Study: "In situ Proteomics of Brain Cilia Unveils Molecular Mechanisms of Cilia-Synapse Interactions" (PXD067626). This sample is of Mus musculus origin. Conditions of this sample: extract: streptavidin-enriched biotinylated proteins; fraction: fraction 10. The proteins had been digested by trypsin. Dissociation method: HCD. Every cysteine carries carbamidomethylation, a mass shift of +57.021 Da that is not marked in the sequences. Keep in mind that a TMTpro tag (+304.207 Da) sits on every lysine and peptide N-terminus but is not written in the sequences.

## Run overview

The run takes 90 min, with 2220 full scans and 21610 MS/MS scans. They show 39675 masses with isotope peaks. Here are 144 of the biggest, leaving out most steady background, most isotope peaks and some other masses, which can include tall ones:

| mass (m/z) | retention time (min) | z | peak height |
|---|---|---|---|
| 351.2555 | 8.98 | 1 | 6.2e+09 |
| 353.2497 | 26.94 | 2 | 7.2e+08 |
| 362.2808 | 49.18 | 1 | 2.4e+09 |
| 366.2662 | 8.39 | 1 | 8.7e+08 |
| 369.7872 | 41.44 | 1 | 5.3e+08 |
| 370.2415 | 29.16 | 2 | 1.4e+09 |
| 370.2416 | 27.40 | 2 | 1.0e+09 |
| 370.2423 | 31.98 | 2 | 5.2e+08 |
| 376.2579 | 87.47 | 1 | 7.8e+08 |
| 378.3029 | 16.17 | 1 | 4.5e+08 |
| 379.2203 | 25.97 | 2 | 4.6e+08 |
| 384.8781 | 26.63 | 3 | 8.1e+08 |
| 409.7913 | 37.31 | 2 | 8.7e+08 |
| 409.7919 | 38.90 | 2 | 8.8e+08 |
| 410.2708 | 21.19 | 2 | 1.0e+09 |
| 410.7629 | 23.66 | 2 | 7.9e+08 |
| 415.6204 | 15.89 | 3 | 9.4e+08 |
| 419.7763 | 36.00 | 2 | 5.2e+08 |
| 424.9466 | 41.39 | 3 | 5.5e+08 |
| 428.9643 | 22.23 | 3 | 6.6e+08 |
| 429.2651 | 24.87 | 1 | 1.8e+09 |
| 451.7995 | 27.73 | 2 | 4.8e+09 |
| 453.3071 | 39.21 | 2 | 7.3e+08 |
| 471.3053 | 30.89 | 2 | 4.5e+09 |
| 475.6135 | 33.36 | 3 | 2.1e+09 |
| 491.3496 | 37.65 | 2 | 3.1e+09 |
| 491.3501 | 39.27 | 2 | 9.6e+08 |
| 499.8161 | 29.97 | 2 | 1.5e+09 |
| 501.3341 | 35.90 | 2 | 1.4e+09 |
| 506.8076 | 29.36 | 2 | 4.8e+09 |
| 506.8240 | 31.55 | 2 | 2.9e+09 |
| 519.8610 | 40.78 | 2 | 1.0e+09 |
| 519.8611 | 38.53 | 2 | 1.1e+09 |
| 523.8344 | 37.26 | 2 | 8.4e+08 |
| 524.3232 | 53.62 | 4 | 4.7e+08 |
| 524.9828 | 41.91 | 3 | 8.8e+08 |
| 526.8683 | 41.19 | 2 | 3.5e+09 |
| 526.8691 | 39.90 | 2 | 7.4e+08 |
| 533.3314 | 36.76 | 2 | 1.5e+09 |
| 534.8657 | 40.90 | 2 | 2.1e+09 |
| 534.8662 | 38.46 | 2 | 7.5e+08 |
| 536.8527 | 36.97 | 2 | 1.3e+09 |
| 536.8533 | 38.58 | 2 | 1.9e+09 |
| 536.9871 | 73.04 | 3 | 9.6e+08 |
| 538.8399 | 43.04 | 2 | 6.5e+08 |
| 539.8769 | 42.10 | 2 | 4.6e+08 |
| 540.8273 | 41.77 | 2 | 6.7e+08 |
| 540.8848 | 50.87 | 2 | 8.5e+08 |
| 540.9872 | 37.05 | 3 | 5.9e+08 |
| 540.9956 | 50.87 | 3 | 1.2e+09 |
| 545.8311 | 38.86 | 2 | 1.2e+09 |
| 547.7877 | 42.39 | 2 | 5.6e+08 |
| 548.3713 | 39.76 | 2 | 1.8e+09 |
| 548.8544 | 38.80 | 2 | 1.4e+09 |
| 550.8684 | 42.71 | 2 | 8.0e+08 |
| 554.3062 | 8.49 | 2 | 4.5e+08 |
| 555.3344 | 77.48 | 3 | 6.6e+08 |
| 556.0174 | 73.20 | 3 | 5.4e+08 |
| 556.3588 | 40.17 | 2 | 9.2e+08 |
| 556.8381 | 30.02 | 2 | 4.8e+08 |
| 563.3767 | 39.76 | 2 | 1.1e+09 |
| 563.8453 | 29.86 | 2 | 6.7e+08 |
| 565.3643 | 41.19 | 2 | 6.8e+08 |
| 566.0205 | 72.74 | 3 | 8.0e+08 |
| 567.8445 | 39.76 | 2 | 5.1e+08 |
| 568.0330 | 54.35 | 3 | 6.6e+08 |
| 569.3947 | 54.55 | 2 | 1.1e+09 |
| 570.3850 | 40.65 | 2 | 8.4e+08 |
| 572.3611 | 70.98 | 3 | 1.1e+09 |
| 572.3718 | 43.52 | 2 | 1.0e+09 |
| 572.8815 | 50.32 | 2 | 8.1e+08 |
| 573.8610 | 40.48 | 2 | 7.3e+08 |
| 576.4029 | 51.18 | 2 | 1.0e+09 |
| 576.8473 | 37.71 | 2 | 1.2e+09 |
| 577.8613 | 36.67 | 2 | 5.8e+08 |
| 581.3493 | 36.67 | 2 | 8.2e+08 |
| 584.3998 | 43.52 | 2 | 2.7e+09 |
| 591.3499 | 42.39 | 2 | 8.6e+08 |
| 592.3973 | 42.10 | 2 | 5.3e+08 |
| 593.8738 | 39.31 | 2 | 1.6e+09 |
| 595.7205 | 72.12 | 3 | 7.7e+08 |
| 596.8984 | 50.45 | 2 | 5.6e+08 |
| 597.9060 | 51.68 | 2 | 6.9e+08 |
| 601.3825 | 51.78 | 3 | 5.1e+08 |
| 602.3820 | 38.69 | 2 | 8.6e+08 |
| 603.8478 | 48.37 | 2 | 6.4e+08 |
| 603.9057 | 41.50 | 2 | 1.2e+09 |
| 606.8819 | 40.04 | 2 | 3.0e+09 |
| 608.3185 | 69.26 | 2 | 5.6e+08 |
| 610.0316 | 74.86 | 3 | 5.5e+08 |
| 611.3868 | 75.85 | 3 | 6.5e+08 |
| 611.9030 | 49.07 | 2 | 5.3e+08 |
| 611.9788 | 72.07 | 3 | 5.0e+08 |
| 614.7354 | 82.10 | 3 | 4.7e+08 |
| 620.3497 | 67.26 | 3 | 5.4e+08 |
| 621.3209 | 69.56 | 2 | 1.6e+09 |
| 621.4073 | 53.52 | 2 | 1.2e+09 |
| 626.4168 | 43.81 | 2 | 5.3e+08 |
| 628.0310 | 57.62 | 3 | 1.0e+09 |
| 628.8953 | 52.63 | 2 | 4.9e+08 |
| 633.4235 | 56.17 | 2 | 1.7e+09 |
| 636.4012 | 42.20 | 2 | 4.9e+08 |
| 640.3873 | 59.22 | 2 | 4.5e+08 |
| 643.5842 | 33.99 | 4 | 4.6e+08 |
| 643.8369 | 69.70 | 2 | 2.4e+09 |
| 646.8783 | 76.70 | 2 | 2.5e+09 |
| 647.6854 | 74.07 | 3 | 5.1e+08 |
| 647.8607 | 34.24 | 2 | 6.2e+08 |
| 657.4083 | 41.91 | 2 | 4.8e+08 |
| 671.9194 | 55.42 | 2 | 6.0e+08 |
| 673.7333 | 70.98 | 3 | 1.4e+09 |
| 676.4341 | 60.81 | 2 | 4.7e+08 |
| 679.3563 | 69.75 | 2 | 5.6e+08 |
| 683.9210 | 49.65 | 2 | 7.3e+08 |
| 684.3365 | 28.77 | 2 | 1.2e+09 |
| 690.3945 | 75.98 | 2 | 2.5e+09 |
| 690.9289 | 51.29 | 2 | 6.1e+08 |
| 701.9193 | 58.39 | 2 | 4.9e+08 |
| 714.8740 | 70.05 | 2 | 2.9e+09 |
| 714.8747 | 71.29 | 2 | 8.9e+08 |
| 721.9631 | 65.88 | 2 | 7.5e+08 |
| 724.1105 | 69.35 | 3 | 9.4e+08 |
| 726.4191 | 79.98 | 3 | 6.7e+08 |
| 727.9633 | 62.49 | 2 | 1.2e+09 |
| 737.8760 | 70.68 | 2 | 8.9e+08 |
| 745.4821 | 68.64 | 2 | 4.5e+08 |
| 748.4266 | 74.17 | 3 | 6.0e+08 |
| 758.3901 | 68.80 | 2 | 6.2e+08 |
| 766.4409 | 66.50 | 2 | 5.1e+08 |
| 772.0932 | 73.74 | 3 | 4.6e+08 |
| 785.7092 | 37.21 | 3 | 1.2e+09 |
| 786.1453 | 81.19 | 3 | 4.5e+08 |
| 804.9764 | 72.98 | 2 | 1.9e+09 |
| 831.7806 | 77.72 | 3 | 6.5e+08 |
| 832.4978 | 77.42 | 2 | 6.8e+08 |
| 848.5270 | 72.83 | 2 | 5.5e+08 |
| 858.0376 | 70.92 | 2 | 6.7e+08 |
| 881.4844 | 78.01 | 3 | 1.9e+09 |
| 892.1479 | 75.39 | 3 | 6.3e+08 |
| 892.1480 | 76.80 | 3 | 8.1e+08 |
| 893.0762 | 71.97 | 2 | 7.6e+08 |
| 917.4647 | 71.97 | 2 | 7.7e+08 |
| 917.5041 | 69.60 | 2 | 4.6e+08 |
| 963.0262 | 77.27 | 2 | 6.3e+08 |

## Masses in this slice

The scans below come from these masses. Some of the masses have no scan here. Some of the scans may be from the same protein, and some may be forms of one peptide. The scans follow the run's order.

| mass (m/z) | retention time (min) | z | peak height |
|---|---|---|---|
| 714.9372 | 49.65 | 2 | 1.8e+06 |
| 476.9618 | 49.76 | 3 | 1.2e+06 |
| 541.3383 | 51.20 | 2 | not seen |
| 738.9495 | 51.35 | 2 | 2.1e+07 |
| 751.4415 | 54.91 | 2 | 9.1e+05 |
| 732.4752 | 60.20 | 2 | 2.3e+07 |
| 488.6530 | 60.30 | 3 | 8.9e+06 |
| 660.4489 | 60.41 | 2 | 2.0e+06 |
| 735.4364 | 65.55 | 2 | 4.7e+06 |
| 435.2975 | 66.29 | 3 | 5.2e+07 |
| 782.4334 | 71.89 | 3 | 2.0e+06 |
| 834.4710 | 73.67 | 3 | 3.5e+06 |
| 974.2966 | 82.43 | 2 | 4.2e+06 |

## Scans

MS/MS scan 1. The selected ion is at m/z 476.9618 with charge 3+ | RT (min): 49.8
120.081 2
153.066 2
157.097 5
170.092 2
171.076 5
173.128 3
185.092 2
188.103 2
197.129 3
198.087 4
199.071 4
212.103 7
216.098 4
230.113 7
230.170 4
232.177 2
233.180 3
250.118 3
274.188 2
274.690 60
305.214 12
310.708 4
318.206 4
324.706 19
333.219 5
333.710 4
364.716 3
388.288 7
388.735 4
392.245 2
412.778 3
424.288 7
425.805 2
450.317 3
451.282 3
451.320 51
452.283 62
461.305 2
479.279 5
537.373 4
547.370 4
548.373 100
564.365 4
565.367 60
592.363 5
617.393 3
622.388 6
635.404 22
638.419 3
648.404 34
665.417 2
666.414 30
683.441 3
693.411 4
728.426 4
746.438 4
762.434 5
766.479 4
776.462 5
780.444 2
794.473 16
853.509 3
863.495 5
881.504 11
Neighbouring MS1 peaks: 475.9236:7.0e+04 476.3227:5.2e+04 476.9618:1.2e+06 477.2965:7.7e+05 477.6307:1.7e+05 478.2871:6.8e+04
Peak labels: 451.320 (y1+ +K) | 548.373 (y2+ +P) | 274.690 (y2++) | 635.404 (y3+ +S) | 318.206 (y3++) | 452.283 (b1+ +F) | 565.367 (b2+ +L) | 666.414 (b3+ +T) | 794.473 (b4+ +Q) | 881.504 (b5+ +S) | 617.393 (y3-H2O+) | 746.438 (y4-NH3+) | 648.404 (b3-H2O+) | 776.462 (b4-H2O+) | 863.495 (b5-H2O+) | 424.288 (a1+) | 537.373 (a2+) | 638.419 (a3+) | 766.479 (a4+) | 853.509 (a5+) | 157.097 (int(SP-CO)) | 185.092 (int(SP)) | 188.103 (int(QS-CO)) | 198.087 (int(QS-H2O)) | 212.103 (int(TQ-H2O)) | 216.098 (int(QS)) | 230.113 (int(TQ)) | 120.081 (immonium F) | 305.214 (cleaved tag)
Interpretation: FLTQSPK - 99%
Protein: Lysosomal-trafficking regulator (Lyst, P97412)

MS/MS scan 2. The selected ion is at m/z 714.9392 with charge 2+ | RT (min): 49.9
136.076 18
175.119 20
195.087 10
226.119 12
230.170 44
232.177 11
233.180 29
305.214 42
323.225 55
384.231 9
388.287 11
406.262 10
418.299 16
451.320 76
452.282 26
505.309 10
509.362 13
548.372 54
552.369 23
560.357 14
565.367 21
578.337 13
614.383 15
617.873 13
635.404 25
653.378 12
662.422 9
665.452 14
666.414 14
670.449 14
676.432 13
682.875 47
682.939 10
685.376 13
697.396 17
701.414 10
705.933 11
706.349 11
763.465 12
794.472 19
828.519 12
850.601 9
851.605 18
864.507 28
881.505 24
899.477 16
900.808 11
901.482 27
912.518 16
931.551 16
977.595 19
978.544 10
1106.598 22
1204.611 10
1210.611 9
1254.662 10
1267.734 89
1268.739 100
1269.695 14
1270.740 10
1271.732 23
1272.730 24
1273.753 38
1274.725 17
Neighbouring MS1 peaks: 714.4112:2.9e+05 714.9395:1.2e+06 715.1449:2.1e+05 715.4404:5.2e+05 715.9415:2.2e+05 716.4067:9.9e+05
The same neutral mass as scan 1, at another charge and at about the same time. Shared peaks include that scan's b1+, b2+, b3+, b4+, b5+, y1+, y2+ and y3+.
Peak labels: 451.320 (y1+ +K) | 548.372 (y2+ +P) | 635.404 (y3+ +S) | 763.465 (y4+ +Q) | 864.507 (y5+ +T) | 977.595 (y6+ +L) | 452.282 (b1+ +F) | 565.367 (b2+ +L) | 666.414 (b3+ +T) | 794.472 (b4+ +Q) | 881.505 (b5+ +S) | 705.933 (p-H2O++) | 305.214 (cleaved tag)
Interpretation: FLTQSPK - 99%
Protein: Lysosomal-trafficking regulator (Lyst, P97412)

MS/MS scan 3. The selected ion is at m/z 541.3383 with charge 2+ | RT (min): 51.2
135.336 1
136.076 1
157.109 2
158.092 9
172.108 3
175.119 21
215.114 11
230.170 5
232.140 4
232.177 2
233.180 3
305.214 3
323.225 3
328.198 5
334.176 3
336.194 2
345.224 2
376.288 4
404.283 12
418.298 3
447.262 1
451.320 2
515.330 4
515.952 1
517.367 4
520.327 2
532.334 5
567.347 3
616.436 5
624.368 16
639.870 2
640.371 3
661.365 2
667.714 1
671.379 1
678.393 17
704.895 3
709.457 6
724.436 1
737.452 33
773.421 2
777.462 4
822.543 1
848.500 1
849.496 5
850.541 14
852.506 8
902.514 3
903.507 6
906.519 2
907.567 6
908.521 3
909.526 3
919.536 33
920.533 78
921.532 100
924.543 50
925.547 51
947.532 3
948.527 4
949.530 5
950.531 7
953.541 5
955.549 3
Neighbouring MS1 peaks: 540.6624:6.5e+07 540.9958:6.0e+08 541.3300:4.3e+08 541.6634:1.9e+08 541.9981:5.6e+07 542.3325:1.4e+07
Peak labels: 175.119 (y1+ +R) | 232.140 (y2+ +G) | 345.224 (y3+ +I) | 515.330 (y5+ +GL) | 678.393 (y6+ +Y) | 404.283 (b1+ +V) | 567.347 (b2+ +Y) | 624.368 (b3+ +G) | 737.452 (b4+ +L) | 850.541 (b5+ +I) | 157.109 (y1-H2O+) | 158.092 (y1-NH3+) | 215.114 (y2-NH3+) | 328.198 (y3-NH3+) | 661.365 (y6-NH3+) | 376.288 (a1+) | 709.457 (a4+) | 822.543 (a5+) | 532.334 (p-H2O++) | 334.176 (int(YGL)) | 447.262 (int(YGLI)) | 136.076 (immonium Y) | 305.214 (cleaved tag)
Interpretation: VYGLIGR - 99%
Protein: Misshapen-like kinase 1 (Mink1, Q9JM52)

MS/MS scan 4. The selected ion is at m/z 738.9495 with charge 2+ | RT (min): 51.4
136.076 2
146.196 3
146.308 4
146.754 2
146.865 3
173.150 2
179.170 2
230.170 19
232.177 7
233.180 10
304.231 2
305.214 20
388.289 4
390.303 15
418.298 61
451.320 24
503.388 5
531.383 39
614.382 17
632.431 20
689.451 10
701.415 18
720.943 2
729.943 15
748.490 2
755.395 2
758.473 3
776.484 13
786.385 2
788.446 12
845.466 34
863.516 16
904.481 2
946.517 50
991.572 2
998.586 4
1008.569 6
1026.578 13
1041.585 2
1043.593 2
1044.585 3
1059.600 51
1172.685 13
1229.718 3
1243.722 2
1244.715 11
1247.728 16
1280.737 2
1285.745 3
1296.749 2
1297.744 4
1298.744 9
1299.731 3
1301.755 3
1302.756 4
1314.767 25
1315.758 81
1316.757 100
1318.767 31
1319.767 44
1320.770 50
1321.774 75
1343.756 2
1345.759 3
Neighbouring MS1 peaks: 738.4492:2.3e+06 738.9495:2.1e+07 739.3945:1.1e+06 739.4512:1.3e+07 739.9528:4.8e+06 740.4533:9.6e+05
Peak labels: 451.320 (y1+ +K) | 614.382 (y2+ +Y) | 701.415 (y3+ +S) | 788.446 (y4+ +S) | 845.466 (y5+ +G) | 946.517 (y6+ +T) | 1059.600 (y7+ +L) | 418.298 (b1+ +L) | 531.383 (b2+ +L) | 632.431 (b3+ +T) | 689.451 (b4+ +G) | 776.484 (b5+ +S) | 863.516 (b6+ +S) | 1026.578 (b7+ +Y) | 1041.585 (y7-H2O+) | 758.473 (b5-H2O+) | 1008.569 (b7-H2O+) | 390.303 (a1+) | 503.388 (a2+) | 748.490 (a5+) | 998.586 (a7+) | 729.943 (p-H2O++) | 136.076 (immonium Y) | 305.214 (cleaved tag)
Interpretation: LLTGSSYK - 99%
Protein: CB1 cannabinoid receptor-interacting protein 1 (Cnrip1, Q5M8N0)

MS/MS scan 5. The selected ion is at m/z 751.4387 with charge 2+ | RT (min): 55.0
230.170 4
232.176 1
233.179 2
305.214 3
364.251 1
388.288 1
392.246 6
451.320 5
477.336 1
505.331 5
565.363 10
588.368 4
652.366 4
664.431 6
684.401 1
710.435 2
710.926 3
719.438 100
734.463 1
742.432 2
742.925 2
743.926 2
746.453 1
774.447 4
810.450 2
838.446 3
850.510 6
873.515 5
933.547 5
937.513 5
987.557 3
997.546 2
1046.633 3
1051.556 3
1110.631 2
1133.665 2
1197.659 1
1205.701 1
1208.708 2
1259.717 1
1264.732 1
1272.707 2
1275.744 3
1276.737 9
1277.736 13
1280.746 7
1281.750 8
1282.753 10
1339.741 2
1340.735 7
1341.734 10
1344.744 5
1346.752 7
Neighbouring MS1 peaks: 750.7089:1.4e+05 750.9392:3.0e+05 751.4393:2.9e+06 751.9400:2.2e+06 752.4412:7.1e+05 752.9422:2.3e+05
Peak labels: 451.320 (y1+ +K) | 565.363 (y2+ +N) | 664.431 (y3+ +V) | 850.510 (y4+ +W) | 997.546 (y5+ +M[Oxidation]) | 1110.631 (y6+ +L) | 392.246 (b1+ +S) | 505.331 (b2+ +L) | 652.366 (b3+ +M[Oxidation]) | 838.446 (b4+ +W) | 937.513 (b5+ +V) | 1051.556 (b6+ +N) | 933.547 (y5-CH4SO+) | 1046.633 (y6-CH4SO+) | 588.368 (b3-CH4SO+) | 774.447 (b4-CH4SO+) | 873.515 (b5-CH4SO+) | 987.557 (b6-CH4SO+) | 364.251 (a1+) | 477.336 (a2+) | 810.450 (a4+) | 719.438 (p-CH4SO++) | 742.432 (p-H2O++) | 742.925 (p-NH3++) | 305.214 (cleaved tag)
Interpretation: SLM[Oxidation]WVNK - 99%
Protein: CB1 cannabinoid receptor-interacting protein 1 (Cnrip1, Q5M8N0)

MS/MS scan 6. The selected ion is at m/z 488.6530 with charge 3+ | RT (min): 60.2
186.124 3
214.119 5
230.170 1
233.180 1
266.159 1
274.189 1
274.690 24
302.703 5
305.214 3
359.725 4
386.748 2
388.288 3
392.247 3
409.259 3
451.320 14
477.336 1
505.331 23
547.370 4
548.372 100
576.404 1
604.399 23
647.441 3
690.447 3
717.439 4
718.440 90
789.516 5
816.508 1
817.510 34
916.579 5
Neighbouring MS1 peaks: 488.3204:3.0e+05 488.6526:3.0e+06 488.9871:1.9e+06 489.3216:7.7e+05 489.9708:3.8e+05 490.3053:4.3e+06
Peak labels: 451.320 (y1+ +K) | 548.372 (y2+ +P) | 274.690 (y2++) | 647.441 (y3+ +V) | 392.247 (b1+ +S) | 505.331 (b2+ +L) | 604.399 (b3+ +V) | 718.440 (b4+ +N) | 817.510 (b5+ +V) | 916.579 (b6+ +V) | 477.336 (a2+) | 576.404 (a3+) | 690.447 (a4+) | 789.516 (a5+) | 186.124 (int(VN-CO)) | 214.119 (int(VN)) | 305.214 (cleaved tag)
Interpretation: SLVNVVPK - 99%
Protein: Cyclin-dependent kinase 5 (Cdk5, P49615)

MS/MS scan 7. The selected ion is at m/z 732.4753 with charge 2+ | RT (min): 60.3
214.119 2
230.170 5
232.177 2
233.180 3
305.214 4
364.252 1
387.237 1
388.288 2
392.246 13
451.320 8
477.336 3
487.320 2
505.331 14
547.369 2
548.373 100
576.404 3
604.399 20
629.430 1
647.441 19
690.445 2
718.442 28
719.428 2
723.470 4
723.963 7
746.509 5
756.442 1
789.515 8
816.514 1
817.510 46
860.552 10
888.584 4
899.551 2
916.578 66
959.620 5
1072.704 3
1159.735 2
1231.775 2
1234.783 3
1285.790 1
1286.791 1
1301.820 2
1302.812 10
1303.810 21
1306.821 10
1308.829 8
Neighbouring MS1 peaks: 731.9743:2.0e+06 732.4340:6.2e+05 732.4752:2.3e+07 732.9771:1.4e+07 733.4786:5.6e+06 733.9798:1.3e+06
The same neutral mass as scan 6, in a different charge state and at about the same time. The peaks in common include scan 6's b2+, b3+, b4+, b5+, b6+, y1+, y2+ and y3+.
Peak labels: 451.320 (y1+ +K) | 548.373 (y2+ +P) | 647.441 (y3+ +V) | 746.509 (y4+ +V) | 860.552 (y5+ +N) | 959.620 (y6+ +V) | 1072.704 (y7+ +L) | 392.246 (b1+ +S) | 505.331 (b2+ +L) | 604.399 (b3+ +V) | 718.442 (b4+ +N) | 817.510 (b5+ +V) | 916.578 (b6+ +V) | 629.430 (y3-H2O+) | 487.320 (b2-H2O+) | 899.551 (b6-NH3+) | 364.252 (a1+) | 477.336 (a2+) | 576.404 (a3+) | 690.445 (a4+) | 789.515 (a5+) | 888.584 (a6+) | 723.470 (p-H2O++) | 723.963 (p-NH3++) | 214.119 (int(VN)) | 305.214 (cleaved tag)
Interpretation: SLVNVVPK - 99%
Protein: Cyclin-dependent kinase 5 (Cdk5, P49615)

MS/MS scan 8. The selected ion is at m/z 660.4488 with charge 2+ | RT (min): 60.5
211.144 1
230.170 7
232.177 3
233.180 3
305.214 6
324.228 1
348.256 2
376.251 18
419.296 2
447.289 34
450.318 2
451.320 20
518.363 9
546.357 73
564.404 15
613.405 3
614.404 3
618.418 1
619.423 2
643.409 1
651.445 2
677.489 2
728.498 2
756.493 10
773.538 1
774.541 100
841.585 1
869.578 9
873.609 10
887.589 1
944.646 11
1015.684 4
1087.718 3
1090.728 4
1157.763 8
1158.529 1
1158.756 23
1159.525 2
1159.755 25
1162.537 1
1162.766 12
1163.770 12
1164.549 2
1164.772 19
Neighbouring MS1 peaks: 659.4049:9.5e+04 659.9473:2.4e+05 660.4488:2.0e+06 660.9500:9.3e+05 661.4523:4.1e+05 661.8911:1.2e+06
Peak labels: 451.320 (y1+ +K) | 564.404 (y2+ +L) | 677.489 (y3+ +I) | 774.541 (y4+ +P) | 873.609 (y5+ +V) | 944.646 (y6+ +A) | 376.251 (b1+ +A) | 447.289 (b2+ +A) | 546.357 (b3+ +V) | 643.409 (b4+ +P) | 756.493 (b5+ +I) | 869.578 (b6+ +L) | 348.256 (a1+) | 419.296 (a2+) | 518.363 (a3+) | 728.498 (a5+) | 841.585 (a6+) | 651.445 (p-H2O++) | 211.144 (int(PI)) | 324.228 (int(PIL)) | 305.214 (cleaved tag)
Interpretation: AAVPILK - 98%
Protein: SWI/SNF-related matrix-associated actin-dependent regulator of chromatin subfamily A-like protein 1 (Smarcal1, Q8BJL0)

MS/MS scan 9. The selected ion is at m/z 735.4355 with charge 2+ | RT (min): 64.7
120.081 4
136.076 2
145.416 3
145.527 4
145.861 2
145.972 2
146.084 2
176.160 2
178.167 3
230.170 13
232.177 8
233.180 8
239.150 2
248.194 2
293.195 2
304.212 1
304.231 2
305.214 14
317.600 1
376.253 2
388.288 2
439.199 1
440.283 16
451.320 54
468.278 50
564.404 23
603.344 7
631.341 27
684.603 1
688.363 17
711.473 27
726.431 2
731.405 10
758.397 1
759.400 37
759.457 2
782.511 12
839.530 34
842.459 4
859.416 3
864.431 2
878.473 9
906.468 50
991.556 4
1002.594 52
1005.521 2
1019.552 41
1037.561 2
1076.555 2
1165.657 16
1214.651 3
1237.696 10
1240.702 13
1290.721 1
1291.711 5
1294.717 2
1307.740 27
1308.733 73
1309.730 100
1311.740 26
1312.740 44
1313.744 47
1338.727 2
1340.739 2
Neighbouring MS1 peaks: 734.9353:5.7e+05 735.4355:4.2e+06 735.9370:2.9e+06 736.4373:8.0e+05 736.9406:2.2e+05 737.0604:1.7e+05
Peak labels: 451.320 (y1+ +K) | 564.404 (y2+ +I) | 711.473 (y3+ +F) | 782.511 (y4+ +A) | 839.530 (y5+ +G) | 1002.594 (y6+ +Y) | 468.278 (b1+ +Y) | 631.341 (b2+ +Y) | 688.363 (b3+ +G) | 759.400 (b4+ +A) | 906.468 (b5+ +F) | 1019.552 (b6+ +I) | 440.283 (a1+) | 603.344 (a2+) | 731.405 (a4+) | 878.473 (a5+) | 991.556 (a6+) | 726.431 (p-H2O++) | 439.199 (int(YGAF)) | 120.081 (immonium F) | 136.076 (immonium Y) | 305.214 (cleaved tag)
Interpretation: YYGAFIK - 99%
Protein: Misshapen-like kinase 1 (Mink1, Q9JM52) (or a close relative)

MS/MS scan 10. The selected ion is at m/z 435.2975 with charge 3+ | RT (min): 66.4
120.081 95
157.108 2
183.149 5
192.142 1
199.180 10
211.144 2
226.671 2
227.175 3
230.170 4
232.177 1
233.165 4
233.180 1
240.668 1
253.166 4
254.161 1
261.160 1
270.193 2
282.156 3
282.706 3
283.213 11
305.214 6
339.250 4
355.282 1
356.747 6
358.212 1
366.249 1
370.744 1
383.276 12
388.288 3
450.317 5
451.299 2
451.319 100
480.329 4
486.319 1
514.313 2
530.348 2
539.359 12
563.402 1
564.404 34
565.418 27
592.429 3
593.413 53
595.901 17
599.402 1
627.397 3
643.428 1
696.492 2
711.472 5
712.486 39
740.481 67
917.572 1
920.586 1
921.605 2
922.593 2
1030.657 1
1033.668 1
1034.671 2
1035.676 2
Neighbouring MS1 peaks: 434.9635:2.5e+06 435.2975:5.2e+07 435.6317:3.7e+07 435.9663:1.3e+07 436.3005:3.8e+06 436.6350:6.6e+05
Peak labels: nothing assigned
Interpretation: unassigned

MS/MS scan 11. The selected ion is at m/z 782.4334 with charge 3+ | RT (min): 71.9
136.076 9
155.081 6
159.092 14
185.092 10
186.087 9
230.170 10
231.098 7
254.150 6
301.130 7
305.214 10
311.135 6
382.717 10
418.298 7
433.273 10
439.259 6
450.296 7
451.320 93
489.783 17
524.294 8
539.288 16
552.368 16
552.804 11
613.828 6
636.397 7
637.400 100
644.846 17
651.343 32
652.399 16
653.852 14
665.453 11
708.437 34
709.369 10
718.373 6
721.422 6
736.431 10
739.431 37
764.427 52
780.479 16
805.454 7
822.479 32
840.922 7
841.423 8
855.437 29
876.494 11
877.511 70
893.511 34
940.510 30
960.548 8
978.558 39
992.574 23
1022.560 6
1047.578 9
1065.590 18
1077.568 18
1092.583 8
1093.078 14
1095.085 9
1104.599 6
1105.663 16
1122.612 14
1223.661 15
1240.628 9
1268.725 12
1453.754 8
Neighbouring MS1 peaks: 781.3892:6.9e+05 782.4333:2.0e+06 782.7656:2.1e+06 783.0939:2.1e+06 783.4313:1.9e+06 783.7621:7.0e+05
Peak labels: 451.320 (y1+ +K) | 552.368 (y2+ +T) | 665.453 (y3+ +L) | 780.479 (y4+ +D) | 940.510 (y5+ +C) | 1077.568 (y6+ +H) | 539.288 (y6++) | 1240.628 (y7+ +Y) | 652.399 (b3+ +SFL) | 739.431 (b4+ +S) | 893.511 (b6+ +PG) | 992.574 (b7+ +V) | 1105.663 (b8+ +I) | 1268.725 (b9+ +Y) | 840.922 (b12++ +HCD) | 721.422 (b4-H2O+) | 254.150 (int(PGV)) | 136.076 (immonium Y) | 305.214 (cleaved tag) | 841.423 (b12++ iso1)
Interpretation: SFLSPGVIYHCDLTK - 99%
Protein: Prolyl endopeptidase (Prep, Q9QUR6)

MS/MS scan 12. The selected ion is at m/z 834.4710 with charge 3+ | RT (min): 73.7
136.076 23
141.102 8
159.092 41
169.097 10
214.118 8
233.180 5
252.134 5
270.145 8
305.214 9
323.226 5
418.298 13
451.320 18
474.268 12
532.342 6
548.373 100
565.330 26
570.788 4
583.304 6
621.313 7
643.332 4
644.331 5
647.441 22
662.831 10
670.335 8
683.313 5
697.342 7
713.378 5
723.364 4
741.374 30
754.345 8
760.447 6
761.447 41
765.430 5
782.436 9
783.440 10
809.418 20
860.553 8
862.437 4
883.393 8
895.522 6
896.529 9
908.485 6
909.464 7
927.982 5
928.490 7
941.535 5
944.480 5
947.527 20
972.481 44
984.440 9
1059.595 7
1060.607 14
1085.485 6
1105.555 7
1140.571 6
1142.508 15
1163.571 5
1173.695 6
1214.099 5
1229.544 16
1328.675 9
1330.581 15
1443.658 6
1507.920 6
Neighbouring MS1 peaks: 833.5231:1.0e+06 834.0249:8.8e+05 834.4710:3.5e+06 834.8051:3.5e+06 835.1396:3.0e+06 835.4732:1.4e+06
Against scan 6, the neutral mass is about 1037.45 Da heavier. The peaks in common include scan 6's y1+, y2+ and y3+.
Peak labels: 451.320 (y1+ +K) | 548.373 (y2+ +P) | 647.441 (y3+ +V) | 860.553 (y5+ +NV) | 565.330 (b2+ +PY) | 809.418 (b4+ +PM[Oxidation]) | 972.481 (b5+ +Y) | 1140.571 (b7+ +PA) | 908.485 (b5-CH4SO+) | 252.134 (int(PAT-H2O)) | 270.145 (int(PAT)) | 136.076 (immonium Y) | 305.214 (cleaved tag)
Interpretation: PYPM[Oxidation]YPATTSLVNVVPK - 60%; alternatively PYP[Oxidation]MYPATTSLVNVVPK - 40%
Protein: Cyclin-dependent kinase 5 (Cdk5, P49615)

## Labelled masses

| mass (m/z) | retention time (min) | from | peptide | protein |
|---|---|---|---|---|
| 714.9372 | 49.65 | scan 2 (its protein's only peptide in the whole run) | FLTQSPK | Lyst (rests on one peptide) |
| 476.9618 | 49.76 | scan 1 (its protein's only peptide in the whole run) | FLTQSPK | Lyst (rests on one peptide) |
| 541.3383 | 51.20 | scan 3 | VYGLIGR | Mink1 |
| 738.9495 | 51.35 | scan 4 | LLTGSSYK | Cnrip1 |
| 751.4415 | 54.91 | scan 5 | SLM[Oxidation]WVNK | Cnrip1 |
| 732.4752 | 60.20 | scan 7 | SLVNVVPK | Cdk5 |
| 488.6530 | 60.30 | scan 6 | SLVNVVPK | Cdk5 |
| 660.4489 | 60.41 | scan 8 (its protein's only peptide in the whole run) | AAVPILK | Smarcal1 (rests on one peptide) |
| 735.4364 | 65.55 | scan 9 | YYGAFIK | Mink1 (or a close relative) |
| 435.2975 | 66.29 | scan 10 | unlabelled | - |
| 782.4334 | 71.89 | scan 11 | SFLSPGVIYHCDLTK | Prep |
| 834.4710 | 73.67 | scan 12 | PYPM[Oxidation]YPATTSLVNVVPK (site uncertain) | Cdk5 |
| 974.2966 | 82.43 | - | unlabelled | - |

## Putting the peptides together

- Scans 3 and 9: 2 peptides of Misshapen-like kinase 1 (Mink1, Q9JM52). These scans cover residues 85-91 and 1027-1033 of its 1308 residues. 1 of the peptides could also come from a close relative.
- Scans 4 and 5: 2 peptides of CB1 cannabinoid receptor-interacting protein 1 (Cnrip1, Q5M8N0). These scans cover residues 40-47 and 154-160 of its 164 residues.
- Scans 6, 7 and 12: 2 peptides of Cyclin-dependent kinase 5 (Cdk5, P49615). These scans cover residues 238-254 of its 292 residues.